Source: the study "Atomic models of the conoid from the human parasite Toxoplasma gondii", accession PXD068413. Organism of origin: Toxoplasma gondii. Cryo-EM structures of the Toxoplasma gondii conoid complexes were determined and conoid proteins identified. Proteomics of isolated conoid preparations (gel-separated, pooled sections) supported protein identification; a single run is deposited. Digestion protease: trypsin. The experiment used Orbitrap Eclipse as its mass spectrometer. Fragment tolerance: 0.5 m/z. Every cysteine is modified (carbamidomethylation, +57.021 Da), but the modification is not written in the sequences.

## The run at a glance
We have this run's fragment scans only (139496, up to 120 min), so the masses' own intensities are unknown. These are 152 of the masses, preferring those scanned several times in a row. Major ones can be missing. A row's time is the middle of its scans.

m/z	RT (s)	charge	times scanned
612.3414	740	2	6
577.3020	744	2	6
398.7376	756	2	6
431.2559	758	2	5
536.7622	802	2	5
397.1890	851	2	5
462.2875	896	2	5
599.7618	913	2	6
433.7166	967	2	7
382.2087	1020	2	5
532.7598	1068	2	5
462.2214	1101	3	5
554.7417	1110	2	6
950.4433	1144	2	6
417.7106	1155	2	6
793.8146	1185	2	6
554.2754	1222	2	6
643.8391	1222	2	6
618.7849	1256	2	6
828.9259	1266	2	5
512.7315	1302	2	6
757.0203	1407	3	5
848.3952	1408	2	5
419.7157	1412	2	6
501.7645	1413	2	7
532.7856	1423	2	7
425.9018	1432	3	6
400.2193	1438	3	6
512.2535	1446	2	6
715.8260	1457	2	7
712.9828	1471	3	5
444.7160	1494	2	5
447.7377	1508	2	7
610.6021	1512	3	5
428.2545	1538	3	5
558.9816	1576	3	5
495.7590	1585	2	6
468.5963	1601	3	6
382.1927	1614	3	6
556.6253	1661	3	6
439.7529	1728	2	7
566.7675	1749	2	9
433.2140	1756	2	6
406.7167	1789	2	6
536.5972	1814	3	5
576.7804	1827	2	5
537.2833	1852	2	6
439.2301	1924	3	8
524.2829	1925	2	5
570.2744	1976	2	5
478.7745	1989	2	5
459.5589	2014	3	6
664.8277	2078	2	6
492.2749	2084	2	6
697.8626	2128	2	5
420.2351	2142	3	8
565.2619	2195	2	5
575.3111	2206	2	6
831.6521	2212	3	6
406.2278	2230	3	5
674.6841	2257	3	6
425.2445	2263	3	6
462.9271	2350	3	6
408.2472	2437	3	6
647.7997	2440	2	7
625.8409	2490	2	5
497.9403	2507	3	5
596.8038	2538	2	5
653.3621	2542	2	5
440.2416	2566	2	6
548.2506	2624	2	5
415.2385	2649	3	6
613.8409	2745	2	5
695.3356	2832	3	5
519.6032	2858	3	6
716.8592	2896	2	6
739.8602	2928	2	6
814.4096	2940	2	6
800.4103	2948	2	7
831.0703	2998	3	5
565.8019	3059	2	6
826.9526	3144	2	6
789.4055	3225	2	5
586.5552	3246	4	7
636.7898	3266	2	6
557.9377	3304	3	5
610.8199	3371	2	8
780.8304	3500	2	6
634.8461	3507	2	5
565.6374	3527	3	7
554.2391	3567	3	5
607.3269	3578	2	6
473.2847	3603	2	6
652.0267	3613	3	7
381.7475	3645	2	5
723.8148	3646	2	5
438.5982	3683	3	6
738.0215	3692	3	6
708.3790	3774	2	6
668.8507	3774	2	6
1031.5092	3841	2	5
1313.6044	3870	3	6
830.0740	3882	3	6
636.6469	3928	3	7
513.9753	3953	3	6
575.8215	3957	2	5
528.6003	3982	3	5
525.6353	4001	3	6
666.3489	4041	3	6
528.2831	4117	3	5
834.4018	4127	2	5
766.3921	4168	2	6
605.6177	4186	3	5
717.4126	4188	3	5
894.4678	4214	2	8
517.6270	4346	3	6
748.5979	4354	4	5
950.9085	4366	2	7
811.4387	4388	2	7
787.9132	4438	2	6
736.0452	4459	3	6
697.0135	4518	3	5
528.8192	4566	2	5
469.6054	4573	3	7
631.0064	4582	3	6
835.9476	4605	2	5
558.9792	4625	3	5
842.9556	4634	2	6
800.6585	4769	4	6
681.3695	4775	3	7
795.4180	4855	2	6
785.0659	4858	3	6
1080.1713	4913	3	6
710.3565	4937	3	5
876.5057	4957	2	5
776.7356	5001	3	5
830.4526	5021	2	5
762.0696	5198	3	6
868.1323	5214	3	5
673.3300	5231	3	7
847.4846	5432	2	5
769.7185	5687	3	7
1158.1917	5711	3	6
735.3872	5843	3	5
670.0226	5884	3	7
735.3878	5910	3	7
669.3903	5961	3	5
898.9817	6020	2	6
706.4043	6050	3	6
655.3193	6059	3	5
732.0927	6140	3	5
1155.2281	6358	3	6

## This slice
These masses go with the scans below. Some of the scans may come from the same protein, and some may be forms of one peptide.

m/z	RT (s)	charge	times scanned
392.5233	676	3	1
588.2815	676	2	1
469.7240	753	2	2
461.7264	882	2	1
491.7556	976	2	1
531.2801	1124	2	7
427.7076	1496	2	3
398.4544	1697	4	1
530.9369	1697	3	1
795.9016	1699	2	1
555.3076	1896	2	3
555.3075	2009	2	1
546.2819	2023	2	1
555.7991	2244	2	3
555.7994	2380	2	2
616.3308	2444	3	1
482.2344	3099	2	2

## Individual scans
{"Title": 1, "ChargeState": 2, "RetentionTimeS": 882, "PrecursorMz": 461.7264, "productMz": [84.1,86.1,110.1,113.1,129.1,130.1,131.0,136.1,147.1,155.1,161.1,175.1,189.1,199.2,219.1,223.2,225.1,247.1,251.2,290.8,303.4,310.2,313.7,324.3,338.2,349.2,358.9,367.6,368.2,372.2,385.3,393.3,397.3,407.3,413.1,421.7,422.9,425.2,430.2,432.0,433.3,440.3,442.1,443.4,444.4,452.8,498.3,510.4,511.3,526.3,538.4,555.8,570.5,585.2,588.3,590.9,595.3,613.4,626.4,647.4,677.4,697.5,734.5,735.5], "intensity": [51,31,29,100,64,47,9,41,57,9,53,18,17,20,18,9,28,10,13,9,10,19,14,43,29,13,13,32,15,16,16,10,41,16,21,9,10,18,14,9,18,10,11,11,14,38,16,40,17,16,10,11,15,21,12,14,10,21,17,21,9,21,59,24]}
Proposed peptides:
1. GMSHLSYK	confident
From: Uncharacterized protein (TGRH88_067080, A0A7J6K249)
Peak annotations:
imm(L/I) 86.1
imm(H) 110.1
y1-H2O 129.1
imm(Y) 136.1
y1 147.1
a2 161.1
b2 189.1
y2 310.2
y5^2 324.3
y6^2 367.6
y3 397.3
y7^2 433.3
precursor-H2O^2 452.8
y4 510.4
y4+i 511.3
b5 526.3
b6-H2O 595.3
b6 613.4
y5 647.4
y6 734.5
y6+i 735.5

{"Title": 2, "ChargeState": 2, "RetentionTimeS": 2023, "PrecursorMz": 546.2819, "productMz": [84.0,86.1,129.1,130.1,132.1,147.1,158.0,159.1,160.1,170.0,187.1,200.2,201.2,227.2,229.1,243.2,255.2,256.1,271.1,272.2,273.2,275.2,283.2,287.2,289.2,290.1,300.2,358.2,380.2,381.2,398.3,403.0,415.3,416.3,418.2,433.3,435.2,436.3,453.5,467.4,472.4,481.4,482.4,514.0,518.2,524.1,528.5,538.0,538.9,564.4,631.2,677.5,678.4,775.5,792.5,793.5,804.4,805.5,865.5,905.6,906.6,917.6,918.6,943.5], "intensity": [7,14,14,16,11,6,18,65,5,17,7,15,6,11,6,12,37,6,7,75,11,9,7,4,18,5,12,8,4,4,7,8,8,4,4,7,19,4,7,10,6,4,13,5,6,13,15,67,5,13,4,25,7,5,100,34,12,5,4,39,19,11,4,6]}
Proposed peptides:
1. WLDLECKK	confident
From: Uncharacterized protein (TGRH88_067080, A0A7J6K249)
Peak annotations:
imm(L/I) 86.1
y1-H2O 129.1
y1-NH3 130.1
y1 147.1
a2 272.2
y2 275.2
b2 300.2
b3-NH3 398.3
b3 415.3
y3-NH3 418.2
y3 435.2
y3+i 436.3
y7^2 453.5
b4 528.5
y4 564.4
y5 677.5
y5+i 678.4
y6-NH3 775.5
y6 792.5
y6+i 793.5
y7 905.6
y7+i 906.6
a7 917.6

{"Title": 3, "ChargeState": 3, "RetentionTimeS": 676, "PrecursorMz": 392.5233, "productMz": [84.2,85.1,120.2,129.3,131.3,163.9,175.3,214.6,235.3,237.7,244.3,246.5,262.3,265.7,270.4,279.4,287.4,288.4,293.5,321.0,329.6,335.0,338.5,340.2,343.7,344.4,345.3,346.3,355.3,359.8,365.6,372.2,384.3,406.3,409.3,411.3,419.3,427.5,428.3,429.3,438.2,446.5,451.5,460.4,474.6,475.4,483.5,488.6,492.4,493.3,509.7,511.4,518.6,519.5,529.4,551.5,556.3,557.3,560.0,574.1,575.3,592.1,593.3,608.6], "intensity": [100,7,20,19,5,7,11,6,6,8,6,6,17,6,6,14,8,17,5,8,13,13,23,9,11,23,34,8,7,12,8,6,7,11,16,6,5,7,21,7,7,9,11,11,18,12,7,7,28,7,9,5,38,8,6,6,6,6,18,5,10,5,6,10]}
Proposed peptides:
1. KKDFTM[+15.9949]M[+15.9949]SR	confident
From: Uncharacterized protein (TGRH88_067080, A0A7J6K249)
Peak annotations:
imm(F) 120.2
b2^2 129.3
y1 175.3
y2-H2O 244.3
y2 262.3
y5^2 329.6
b3 372.2
b6^2 384.3
y3 409.3
y7^2 460.4
y4 556.3

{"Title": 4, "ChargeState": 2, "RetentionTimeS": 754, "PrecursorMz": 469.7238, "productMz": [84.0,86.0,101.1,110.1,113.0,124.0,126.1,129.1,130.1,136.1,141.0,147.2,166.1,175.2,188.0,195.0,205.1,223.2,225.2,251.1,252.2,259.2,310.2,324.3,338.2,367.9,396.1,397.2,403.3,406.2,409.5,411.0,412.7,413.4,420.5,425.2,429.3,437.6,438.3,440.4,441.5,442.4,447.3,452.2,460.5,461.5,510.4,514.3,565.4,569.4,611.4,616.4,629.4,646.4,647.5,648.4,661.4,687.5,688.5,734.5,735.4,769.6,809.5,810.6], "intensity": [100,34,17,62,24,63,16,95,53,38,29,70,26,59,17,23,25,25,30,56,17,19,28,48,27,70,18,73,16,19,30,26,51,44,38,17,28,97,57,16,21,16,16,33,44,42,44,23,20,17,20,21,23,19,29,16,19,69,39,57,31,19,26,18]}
Relative to scan 1, the neutral mass is about 15.99 Da heavier. Shared peaks include scan 1's y1, y2, y3, y4, y5, y5^2, y6 and y6^2. Moved by the same mass, divided by the ion's charge: scan 1's b2 to 205.1, b6 to 629.4, y7^2 to 441.5.
Proposed peptides:
1. GM[+15.9949]SHLSYK	confident
From: Uncharacterized protein (TGRH88_067080, A0A7J6K249)
Peak annotations:
imm(L/I) 86.0
imm(H) 110.1
imm(Y) 136.1
y1 147.2
b2 205.1
y2 310.2
y5^2 324.3
y6^2 367.9
y3 397.2
b4 429.3
y7^2 441.5
precursor-H2O^2 460.5
y4 510.4
b6-H2O 611.4
b6 629.4
y5 647.5
y6 734.5
y6+i 735.4

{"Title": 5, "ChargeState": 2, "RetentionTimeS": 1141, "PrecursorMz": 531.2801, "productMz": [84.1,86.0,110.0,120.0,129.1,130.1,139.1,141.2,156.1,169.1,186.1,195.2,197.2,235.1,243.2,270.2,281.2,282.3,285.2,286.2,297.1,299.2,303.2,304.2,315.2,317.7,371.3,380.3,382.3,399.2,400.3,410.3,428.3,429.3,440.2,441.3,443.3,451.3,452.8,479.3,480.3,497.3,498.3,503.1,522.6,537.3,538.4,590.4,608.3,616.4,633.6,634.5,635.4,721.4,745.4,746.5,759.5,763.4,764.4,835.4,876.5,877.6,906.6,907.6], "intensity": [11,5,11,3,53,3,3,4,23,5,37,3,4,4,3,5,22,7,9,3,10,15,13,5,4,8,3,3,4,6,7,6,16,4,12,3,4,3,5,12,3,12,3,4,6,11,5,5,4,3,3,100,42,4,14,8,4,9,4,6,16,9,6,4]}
Proposed peptides:
1. GKLEPPHFH	confident
From: Uncharacterized protein (TGRH88_067080, A0A7J6K249)
Peak annotations:
imm(H) 110.0
y1 156.1
b2-NH3 169.1
b2 186.1
b3-H2O 281.2
y2-H2O 285.2
b3 299.2
y2 303.2
y5^2 317.7
y6^2 382.3
a4 400.3
b4-H2O 410.3
b4 428.3
b4+i 429.3
y3 440.2
y3+i 441.3
y4 537.3
y4+i 538.4
y5-H2O 616.4
y5 634.5
y5+i 635.4
y6-H2O 745.4
y6-H2O+i 746.5
b7 759.5
y6 763.4
y6+i 764.4
y7 876.5
y7+i 877.6
b8 906.6
b8+i 907.6

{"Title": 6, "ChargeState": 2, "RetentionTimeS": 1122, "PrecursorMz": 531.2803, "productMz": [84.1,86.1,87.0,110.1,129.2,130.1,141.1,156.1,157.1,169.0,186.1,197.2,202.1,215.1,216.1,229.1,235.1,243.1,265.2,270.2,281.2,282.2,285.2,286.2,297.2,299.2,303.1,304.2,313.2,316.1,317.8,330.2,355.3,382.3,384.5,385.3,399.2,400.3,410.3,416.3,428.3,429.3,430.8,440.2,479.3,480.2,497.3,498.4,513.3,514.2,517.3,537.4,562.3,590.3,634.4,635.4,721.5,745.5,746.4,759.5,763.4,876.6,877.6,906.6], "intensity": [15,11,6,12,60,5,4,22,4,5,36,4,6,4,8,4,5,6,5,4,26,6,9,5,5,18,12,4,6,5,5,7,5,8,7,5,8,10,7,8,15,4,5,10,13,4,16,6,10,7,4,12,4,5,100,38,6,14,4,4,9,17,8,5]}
The same precursor as scan 5 and at about the same time. Shared peaks include that scan's y1, y2, y3, y4, y5, y6, y6^2 and y7.
Proposed peptides:
1. GKLEPPHFH	confident
From: Uncharacterized protein (TGRH88_067080, A0A7J6K249)
Peak annotations:
imm(L/I) 86.1
imm(H) 110.1
y1 156.1
b2-NH3 169.0
b2 186.1
b3-H2O 281.2
y2-H2O 285.2
b3 299.2
y2 303.1
y6^2 382.3
a4 400.3
b4-H2O 410.3
b4 428.3
b4+i 429.3
y3 440.2
y4 537.4
y5 634.4
y5+i 635.4
y6-H2O 745.5
y6-H2O+i 746.4
b7 759.5
y6 763.4
y7 876.6
y7+i 877.6
b8 906.6

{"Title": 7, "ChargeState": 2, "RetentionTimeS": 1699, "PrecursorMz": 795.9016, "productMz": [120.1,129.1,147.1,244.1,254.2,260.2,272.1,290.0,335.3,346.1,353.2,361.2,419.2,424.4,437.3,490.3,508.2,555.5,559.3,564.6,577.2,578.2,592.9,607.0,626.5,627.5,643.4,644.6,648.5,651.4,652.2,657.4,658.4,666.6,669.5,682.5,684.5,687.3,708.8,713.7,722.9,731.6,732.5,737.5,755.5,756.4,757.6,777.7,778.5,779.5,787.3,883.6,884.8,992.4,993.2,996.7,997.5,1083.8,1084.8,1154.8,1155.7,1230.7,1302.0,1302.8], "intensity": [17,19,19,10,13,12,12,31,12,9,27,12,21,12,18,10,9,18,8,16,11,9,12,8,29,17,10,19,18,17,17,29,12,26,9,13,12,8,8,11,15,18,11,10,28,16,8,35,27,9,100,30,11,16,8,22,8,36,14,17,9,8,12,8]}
Proposed peptides:
1. ECFASLKAEGHTLK	confident
From: Uncharacterized protein (TGRH88_067080, A0A7J6K249)
Peak annotations:
imm(F) 120.1
y1-H2O 129.1
y1 147.1
y2 260.2
b2 290.0
y3 361.2
b3-H2O 419.2
b3 437.3
b4-H2O 490.3
b4 508.2
y5 555.5
b5-H2O 577.2
b11-H2O^2 607.0
y6 684.5
y13^2 731.6
y7-H2O 737.5
y7 755.5
y7+i 756.4
precursor-H2O^2 787.3
y8 883.6
y8+i 884.8
y9 996.7
y9+i 997.5
y10 1083.8
y10+i 1084.8
y11 1154.8
y11+i 1155.7
b11 1230.7
y12 1302.0
y12+i 1302.8

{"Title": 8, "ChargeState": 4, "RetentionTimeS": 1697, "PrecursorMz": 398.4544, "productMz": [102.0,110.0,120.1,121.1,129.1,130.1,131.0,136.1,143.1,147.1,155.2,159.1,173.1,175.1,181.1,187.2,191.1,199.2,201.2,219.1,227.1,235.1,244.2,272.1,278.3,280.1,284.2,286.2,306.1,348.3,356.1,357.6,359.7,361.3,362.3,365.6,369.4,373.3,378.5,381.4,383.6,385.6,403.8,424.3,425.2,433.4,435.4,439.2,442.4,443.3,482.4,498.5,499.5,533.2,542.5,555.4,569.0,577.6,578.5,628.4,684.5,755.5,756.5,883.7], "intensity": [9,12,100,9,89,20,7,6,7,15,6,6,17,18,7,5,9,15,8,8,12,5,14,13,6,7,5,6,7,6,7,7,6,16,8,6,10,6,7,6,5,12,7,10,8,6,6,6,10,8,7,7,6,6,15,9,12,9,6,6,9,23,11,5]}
The same neutral mass as scan 7, at another charge and at about the same time. The peaks in common include scan 7's y1, y3, y5, y6, y7 and y8.
Proposed peptides:
1. ECFASLKAEGHTLK	confident
From: Uncharacterized protein (TGRH88_067080, A0A7J6K249)
Peak annotations:
a1 102.0
imm(H) 110.0
imm(F) 120.1
y1-H2O 129.1
y1 147.1
b2-H2O 272.1
y3 361.3
y7-H2O^2 369.4
y7^2 378.5
y8^2 442.4
y10^2 542.5
y5 555.4
y11-H2O^2 569.0
y6 684.5
y7 755.5
y7+i 756.5
y8 883.7

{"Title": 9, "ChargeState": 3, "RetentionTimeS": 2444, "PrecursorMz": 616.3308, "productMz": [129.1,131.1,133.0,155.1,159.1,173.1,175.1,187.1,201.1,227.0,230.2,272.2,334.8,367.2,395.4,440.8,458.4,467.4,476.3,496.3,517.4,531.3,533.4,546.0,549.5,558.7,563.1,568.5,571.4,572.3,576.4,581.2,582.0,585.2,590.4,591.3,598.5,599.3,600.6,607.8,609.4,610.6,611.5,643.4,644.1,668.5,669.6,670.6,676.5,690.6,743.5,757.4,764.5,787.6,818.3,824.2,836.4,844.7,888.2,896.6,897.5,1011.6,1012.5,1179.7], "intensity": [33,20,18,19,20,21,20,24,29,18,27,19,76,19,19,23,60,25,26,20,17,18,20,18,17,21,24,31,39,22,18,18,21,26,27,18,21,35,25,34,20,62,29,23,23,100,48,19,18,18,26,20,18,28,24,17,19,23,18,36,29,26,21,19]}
Proposed peptides:
1. AEGHTLKVN[+0.9840]GGNPLSVPR	confident
From: Uncharacterized protein (TGRH88_067080, A0A7J6K249)
Peak annotations:
a2 173.1
y1 175.1
b2 201.1
a3 230.2
y2 272.2
y6^2 334.8
a4 367.2
y4 458.4
b9-H2O^2 467.4
b9^2 476.3
b5 496.3
b11^2 533.4
y5 571.4
b12^2 590.4
b6 609.4
precursor-H2O^3 610.6
y6 668.5
y6+i 669.6
y13^2 676.5
y7-H2O 764.5
y16^2 824.2
y9 896.6
y10 1011.6
y10+i 1012.5
b12 1179.7

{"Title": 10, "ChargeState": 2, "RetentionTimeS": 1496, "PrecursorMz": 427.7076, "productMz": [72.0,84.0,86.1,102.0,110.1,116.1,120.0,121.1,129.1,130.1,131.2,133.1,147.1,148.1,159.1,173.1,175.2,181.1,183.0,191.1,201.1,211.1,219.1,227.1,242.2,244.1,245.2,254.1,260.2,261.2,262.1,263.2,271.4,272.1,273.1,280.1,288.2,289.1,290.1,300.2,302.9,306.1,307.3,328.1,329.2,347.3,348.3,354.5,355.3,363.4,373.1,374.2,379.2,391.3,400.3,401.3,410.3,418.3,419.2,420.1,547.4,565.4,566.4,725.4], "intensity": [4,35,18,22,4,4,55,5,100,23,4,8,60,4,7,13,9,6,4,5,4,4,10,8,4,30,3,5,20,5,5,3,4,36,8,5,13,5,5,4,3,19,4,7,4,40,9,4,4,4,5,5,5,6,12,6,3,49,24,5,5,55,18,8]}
Against scan 7, the neutral mass is about 736.39 Da lighter. Recurring here: scan 7's y1 and y2. Shifted by that mass: that scan's y10 to 347.3 (y3 here), y11 to 418.3 (y4 here), y12 to 565.4 (y5 here).
Proposed peptides:
1. ECFASLK	confident
From: Uncharacterized protein (TGRH88_067080, A0A7J6K249)
Peak annotations:
imm(L/I) 86.1
a1 102.0
imm(F) 120.0
y1-H2O 129.1
y1 147.1
y2-H2O 242.2
y2 260.2
a2 262.1
b2-H2O 272.1
y3 347.3
y4-H2O 400.3
y4 418.3
y5-H2O 547.4
y5 565.4
y5+i 566.4
y6 725.4

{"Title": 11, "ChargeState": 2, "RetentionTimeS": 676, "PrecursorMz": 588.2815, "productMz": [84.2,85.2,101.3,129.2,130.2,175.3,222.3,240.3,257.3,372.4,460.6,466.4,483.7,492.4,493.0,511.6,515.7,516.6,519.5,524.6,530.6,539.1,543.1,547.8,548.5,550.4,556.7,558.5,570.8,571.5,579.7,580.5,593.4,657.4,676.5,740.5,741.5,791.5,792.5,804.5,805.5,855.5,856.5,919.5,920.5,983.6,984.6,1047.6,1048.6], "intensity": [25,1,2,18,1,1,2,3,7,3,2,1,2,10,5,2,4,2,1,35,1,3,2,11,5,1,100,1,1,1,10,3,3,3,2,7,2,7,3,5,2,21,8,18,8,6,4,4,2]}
The same neutral mass as scan 3, at another charge and at about the same time. The peaks in common include that scan's b3, y1 and y7^2.
Proposed peptides:
1. KKDFTM[+15.9949]M[+15.9949]SR	confident
From: Uncharacterized protein (TGRH88_067080, A0A7J6K249)
Peak annotations:
a1 101.3
y1 175.3
b2-NH3 240.3
b2 257.3
b3 372.4
y7^2 460.6
b8-H2O^2 492.4
b4 519.5
y8^2 524.6
precursor-H2O^2 579.7
y5 657.4
y6 804.5
y6+i 805.5
y7 919.5
y7+i 920.5
b8-H2O 983.6
y8 1047.6
y8+i 1048.6

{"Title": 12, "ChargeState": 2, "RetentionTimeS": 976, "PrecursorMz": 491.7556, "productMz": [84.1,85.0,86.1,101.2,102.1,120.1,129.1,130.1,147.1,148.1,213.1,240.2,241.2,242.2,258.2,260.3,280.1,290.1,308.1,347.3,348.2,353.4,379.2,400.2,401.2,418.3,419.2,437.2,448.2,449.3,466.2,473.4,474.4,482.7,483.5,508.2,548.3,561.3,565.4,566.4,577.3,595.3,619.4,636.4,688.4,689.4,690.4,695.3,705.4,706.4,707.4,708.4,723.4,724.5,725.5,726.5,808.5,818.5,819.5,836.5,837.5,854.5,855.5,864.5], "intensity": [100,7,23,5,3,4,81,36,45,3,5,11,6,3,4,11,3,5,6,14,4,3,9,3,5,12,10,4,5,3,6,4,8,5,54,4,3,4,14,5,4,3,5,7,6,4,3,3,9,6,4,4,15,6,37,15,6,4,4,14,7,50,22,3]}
Compared with scan 10, the neutral mass is about 128.10 Da heavier. Shared peaks include that scan's y1, y2, y3, y5 and y6.
Proposed peptides:
1. KECFASLK	confident
From: Uncharacterized protein (TGRH88_067080, A0A7J6K249)
Peak annotations:
imm(L/I) 86.1
a1 101.2
y1-H2O 129.1
y1 147.1
b2-H2O 240.2
b2 258.2
y2 260.3
y3 347.3
b3-H2O 400.2
b3-NH3 401.2
b3 or y4 418.3
b4-NH3 548.3
y5 565.4
y5+i 566.4
b5-NH3 619.4
b5 636.4
b6-H2O 705.4
b6 723.4
b6+i 724.5
y6 725.5
y6+i 726.5
a7 808.5
b7-H2O 818.5
b7 836.5
y7 854.5
y7+i 855.5

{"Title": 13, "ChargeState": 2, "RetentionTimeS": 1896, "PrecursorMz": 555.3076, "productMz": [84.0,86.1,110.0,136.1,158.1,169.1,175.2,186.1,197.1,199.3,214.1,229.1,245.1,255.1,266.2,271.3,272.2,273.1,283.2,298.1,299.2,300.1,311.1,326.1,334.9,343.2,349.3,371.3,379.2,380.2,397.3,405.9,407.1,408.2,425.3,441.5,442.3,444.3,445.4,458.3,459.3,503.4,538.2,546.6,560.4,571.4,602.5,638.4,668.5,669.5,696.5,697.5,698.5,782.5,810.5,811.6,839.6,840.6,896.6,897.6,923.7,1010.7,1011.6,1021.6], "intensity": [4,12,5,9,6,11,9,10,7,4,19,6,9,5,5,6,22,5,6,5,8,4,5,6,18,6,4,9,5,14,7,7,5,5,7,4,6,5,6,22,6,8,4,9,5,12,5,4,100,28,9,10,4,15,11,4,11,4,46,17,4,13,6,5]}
Compared with scan 9, the neutral mass is about 737.37 Da lighter. Shared peaks include scan 9's y1, y2, y4, y5, y6, y6^2 and y9. Shifted by that mass: that scan's b12 to 442.3 (b5 here).
Proposed peptides:
1. VNGGNPLSVPR	confident
From: Uncharacterized protein (TGRH88_067080, A0A7J6K249)
Peak annotations:
imm(L/I) 86.1
y1-NH3 158.1
y1 175.2
a2 186.1
b2-NH3 197.1
b2 214.1
y2-NH3 255.1
b3 271.3
y2 272.2
b4-NH3 311.1
y6^2 334.9
y3 371.3
b5-NH3 425.3
b5 442.3
y4 458.3
y4+i 459.3
precursor-H2O^2 546.6
y5 571.4
y6 668.5
y6+i 669.5
y7 782.5
a9 810.5
y8 839.6
y8+i 840.6
y9 896.6
y9+i 897.6
y10 1010.7
y10+i 1011.6

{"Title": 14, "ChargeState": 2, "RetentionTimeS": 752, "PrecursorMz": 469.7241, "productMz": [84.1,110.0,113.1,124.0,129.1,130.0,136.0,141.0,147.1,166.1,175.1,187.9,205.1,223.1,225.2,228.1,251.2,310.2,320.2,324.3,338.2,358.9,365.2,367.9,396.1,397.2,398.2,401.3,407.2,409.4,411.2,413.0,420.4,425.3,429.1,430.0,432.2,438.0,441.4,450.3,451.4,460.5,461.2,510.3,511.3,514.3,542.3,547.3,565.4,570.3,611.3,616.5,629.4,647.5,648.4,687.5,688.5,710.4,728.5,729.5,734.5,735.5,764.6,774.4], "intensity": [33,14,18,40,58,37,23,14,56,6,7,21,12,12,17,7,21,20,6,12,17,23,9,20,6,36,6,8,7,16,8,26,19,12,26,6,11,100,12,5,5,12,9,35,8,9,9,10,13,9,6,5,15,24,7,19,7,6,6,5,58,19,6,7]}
Same precursor as scan 4 and at about the same time. Recurring here: scan 4's y2, y3, y4, y5, y5^2, y6, y6^2 and y7^2.
Proposed peptides:
1. GM[+15.9949]SHLSYK	confident
From: Uncharacterized protein (TGRH88_067080, A0A7J6K249)
Peak annotations:
imm(H) 110.0
y1-H2O 129.1
imm(Y) 136.0
y1 147.1
b2 205.1
y2 310.2
y5^2 324.3
y6^2 367.9
y3 397.2
y3+i 398.2
b4-H2O 411.2
b4 429.1
b4+i 430.0
y7^2 441.4
y4 510.3
y4+i 511.3
b5 542.3
b6-H2O 611.3
b6 629.4
y5 647.5
y5+i 648.4
y6 734.5
y6+i 735.5
b7-H2O 774.4

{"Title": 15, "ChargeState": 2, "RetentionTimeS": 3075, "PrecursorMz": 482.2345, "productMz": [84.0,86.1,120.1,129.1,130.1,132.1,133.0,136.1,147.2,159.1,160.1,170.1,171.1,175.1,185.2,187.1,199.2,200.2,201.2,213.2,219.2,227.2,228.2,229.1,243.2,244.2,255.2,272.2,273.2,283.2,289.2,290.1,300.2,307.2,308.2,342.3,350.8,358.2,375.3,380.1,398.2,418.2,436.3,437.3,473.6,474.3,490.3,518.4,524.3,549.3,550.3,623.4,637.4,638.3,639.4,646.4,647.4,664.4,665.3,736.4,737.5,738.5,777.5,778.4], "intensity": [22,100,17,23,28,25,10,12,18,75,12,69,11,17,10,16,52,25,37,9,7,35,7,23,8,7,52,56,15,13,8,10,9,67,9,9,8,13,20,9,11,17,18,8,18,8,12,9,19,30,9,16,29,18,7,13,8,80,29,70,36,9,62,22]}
Compared with scan 2, this peptide measures about 128.09 Da lighter. Shared peaks include that scan's b2 and y1. Moved by the same mass: that scan's y3 to 307.2 (y2 here), y4 to 436.3 (y3 here), y5 to 549.3 (y4 here), y6 to 664.4 (y5 here), y7 to 777.5 (y6 here).
Proposed peptides:
1. WLDLECK	confident
From: Uncharacterized protein (TGRH88_067080, A0A7J6K249)
Peak annotations:
imm(L/I) 86.1
y1-H2O 129.1
y1 147.2
a2 272.2
y2-H2O 289.2
b2 300.2
y2 307.2
y3-H2O 418.2
y3 436.3
precursor-H2O^2 473.6
y4 549.3
y4+i 550.3
y5 664.4
y5+i 665.3
y6 777.5
y6+i 778.4

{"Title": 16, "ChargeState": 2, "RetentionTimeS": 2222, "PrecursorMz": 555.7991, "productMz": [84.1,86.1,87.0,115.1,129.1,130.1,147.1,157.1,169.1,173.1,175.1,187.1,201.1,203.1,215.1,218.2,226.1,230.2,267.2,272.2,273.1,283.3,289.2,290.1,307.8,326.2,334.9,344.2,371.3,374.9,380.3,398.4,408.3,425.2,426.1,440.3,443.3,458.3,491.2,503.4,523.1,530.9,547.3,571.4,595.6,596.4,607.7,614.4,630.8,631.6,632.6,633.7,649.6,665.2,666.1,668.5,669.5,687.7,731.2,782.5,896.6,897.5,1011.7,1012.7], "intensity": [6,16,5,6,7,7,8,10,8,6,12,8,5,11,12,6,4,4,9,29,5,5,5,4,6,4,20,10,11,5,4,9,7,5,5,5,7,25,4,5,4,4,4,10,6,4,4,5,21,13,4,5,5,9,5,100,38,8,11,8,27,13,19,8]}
Compared with scan 13, this peptide measures about 0.98 Da heavier. Recurring here: that scan's y1, y3, y4, y5, y6, y6^2, y7 and y9.
Proposed peptides:
1. VN[+0.9840]GGNPLSVPR	confident
From: Uncharacterized protein (TGRH88_067080, A0A7J6K249)
Peak annotations:
imm(L/I) 86.1
y1-H2O 157.1
y1 175.1
a2 187.1
b2 215.1
b3 or y2 272.2
y6^2 334.9
y3 371.3
b5-H2O 425.2
b5-NH3 426.1
y4-H2O 440.3
b5 443.3
y4 458.3
y5 571.4
y6 668.5
y6+i 669.5
y7 782.5
y9 896.6
y9+i 897.5
y10 1011.7
y10+i 1012.7

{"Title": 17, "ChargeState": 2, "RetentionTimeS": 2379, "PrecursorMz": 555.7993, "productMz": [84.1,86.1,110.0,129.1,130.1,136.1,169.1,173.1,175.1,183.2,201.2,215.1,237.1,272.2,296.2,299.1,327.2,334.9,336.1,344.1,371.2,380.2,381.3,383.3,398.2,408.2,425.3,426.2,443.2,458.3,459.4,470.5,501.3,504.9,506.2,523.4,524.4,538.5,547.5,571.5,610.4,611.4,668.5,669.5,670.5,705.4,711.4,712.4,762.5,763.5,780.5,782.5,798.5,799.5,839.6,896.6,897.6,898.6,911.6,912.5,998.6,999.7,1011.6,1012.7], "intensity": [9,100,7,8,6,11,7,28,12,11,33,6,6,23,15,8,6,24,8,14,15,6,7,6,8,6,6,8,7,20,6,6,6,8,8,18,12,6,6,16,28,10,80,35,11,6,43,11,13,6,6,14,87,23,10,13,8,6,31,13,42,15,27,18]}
The same precursor as scan 16, but 3 min later. Shared peaks include that scan's y3, y4, y5, y6, y6^2, y7, y9 and y10.
Proposed peptides:
1. VN[+0.9840]GGNPLSVPR	confident
From: Uncharacterized protein (TGRH88_067080, A0A7J6K249)
Peak annotations:
imm(L/I) 86.1
y1 175.1
b2 215.1
b3 or y2 272.2
y6^2 334.9
y3 371.2
b5-H2O 425.3
b5-NH3 426.2
b5 443.2
y4 458.3
y4+i 459.4
b6-NH3 523.4
y5 571.5
y6 668.5
y6+i 669.5
y7 782.5
y8 839.6
y9 896.6
y9+i 897.6
y10 1011.6
y10+i 1012.7

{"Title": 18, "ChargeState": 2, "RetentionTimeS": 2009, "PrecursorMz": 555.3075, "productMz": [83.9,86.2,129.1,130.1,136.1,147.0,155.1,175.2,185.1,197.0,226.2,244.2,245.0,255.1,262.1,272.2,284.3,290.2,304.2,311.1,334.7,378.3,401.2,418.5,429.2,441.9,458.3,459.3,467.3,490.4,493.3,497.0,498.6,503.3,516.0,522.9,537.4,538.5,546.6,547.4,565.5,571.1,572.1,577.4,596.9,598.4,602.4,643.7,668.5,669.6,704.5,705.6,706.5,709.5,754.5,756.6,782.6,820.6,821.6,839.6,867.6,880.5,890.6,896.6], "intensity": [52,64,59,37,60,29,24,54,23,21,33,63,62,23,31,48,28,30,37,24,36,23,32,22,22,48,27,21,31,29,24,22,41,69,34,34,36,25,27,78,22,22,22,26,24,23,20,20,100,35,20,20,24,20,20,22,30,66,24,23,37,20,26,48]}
The same precursor as scan 13, but 2 min later. The peaks in common include scan 13's y1, y2, y4, y6, y6^2, y7, y8 and y9.
Proposed peptides:
1. VNGGNPLSVPR	confident
From: Uncharacterized protein (TGRH88_067080, A0A7J6K249)
Peak annotations:
imm(L/I) 86.2
y1 175.2
b2-NH3 197.0
y2 272.2
b4-NH3 311.1
y6^2 334.7
y4 458.3
precursor-H2O^2 546.6
y6 668.5
y6+i 669.6
y7 782.6
y8 839.6
y9 896.6

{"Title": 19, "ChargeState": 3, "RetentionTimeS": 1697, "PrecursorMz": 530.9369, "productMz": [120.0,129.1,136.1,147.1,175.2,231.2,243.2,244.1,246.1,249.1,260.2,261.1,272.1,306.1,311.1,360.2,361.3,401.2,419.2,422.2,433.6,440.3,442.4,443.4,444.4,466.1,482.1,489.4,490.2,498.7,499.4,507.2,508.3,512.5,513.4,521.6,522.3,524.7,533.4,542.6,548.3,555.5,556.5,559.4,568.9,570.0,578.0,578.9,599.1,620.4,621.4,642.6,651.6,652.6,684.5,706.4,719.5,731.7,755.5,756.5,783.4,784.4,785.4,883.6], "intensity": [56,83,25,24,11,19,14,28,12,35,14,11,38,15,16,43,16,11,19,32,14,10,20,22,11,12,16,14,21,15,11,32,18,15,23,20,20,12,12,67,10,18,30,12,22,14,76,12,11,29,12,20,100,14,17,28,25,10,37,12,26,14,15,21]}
Same neutral mass as scan 7, in a different charge state and at about the same time. Recurring here: that scan's y1, y2, y5, y6, y7, y8 and y13^2.
Proposed peptides:
1. ECFASLKAEGHTLK	confident
From: Uncharacterized protein (TGRH88_067080, A0A7J6K249)
Peak annotations:
imm(F) 120.0
y1-H2O 129.1
y1 147.1
y2 260.2
b2-H2O 272.1
b3-H2O or b7^2 419.2
y8^2 442.4
y10^2 542.6
y5 555.5
y11^2 578.0
y12^2 651.6
y6 684.5
y13^2 731.7
y7 755.5
y7+i 756.5
y8 883.6

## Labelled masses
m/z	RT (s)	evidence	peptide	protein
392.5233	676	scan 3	KKDFTM[+15.9949]M[+15.9949]SR	Uncharacterized protein (A0A7J6K249)
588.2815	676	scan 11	KKDFTM[+15.9949]M[+15.9949]SR	Uncharacterized protein (A0A7J6K249)
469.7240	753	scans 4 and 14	GM[+15.9949]SHLSYK	Uncharacterized protein (A0A7J6K249)
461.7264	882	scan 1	GMSHLSYK	Uncharacterized protein (A0A7J6K249)
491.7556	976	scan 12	KECFASLK	Uncharacterized protein (A0A7J6K249)
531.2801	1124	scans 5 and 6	GKLEPPHFH	Uncharacterized protein (A0A7J6K249)
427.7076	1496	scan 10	ECFASLK	Uncharacterized protein (A0A7J6K249)
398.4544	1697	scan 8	ECFASLKAEGHTLK	Uncharacterized protein (A0A7J6K249)
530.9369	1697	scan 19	ECFASLKAEGHTLK	Uncharacterized protein (A0A7J6K249)
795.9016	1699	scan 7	ECFASLKAEGHTLK	Uncharacterized protein (A0A7J6K249)
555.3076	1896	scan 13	VNGGNPLSVPR	Uncharacterized protein (A0A7J6K249)
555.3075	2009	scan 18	VNGGNPLSVPR	Uncharacterized protein (A0A7J6K249)
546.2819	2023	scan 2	WLDLECKK	Uncharacterized protein (A0A7J6K249)
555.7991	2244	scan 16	VN[+0.9840]GGNPLSVPR	Uncharacterized protein (A0A7J6K249)
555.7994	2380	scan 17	VN[+0.9840]GGNPLSVPR	Uncharacterized protein (A0A7J6K249)
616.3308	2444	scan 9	AEGHTLKVN[+0.9840]GGNPLSVPR	Uncharacterized protein (A0A7J6K249)
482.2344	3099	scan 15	WLDLECK	Uncharacterized protein (A0A7J6K249)

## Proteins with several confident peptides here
- Scans 1, 2, 3, 4, 5, 6, 7, 8, 9, 10, 11, 12, 13, 14, 15, 16, 17, 18 and 19: 10 peptides of Uncharacterized protein (TGRH88_067080, A0A7J6K249). These scans cover residues 133-140, 156-164 and 179-220 of its 220 residues.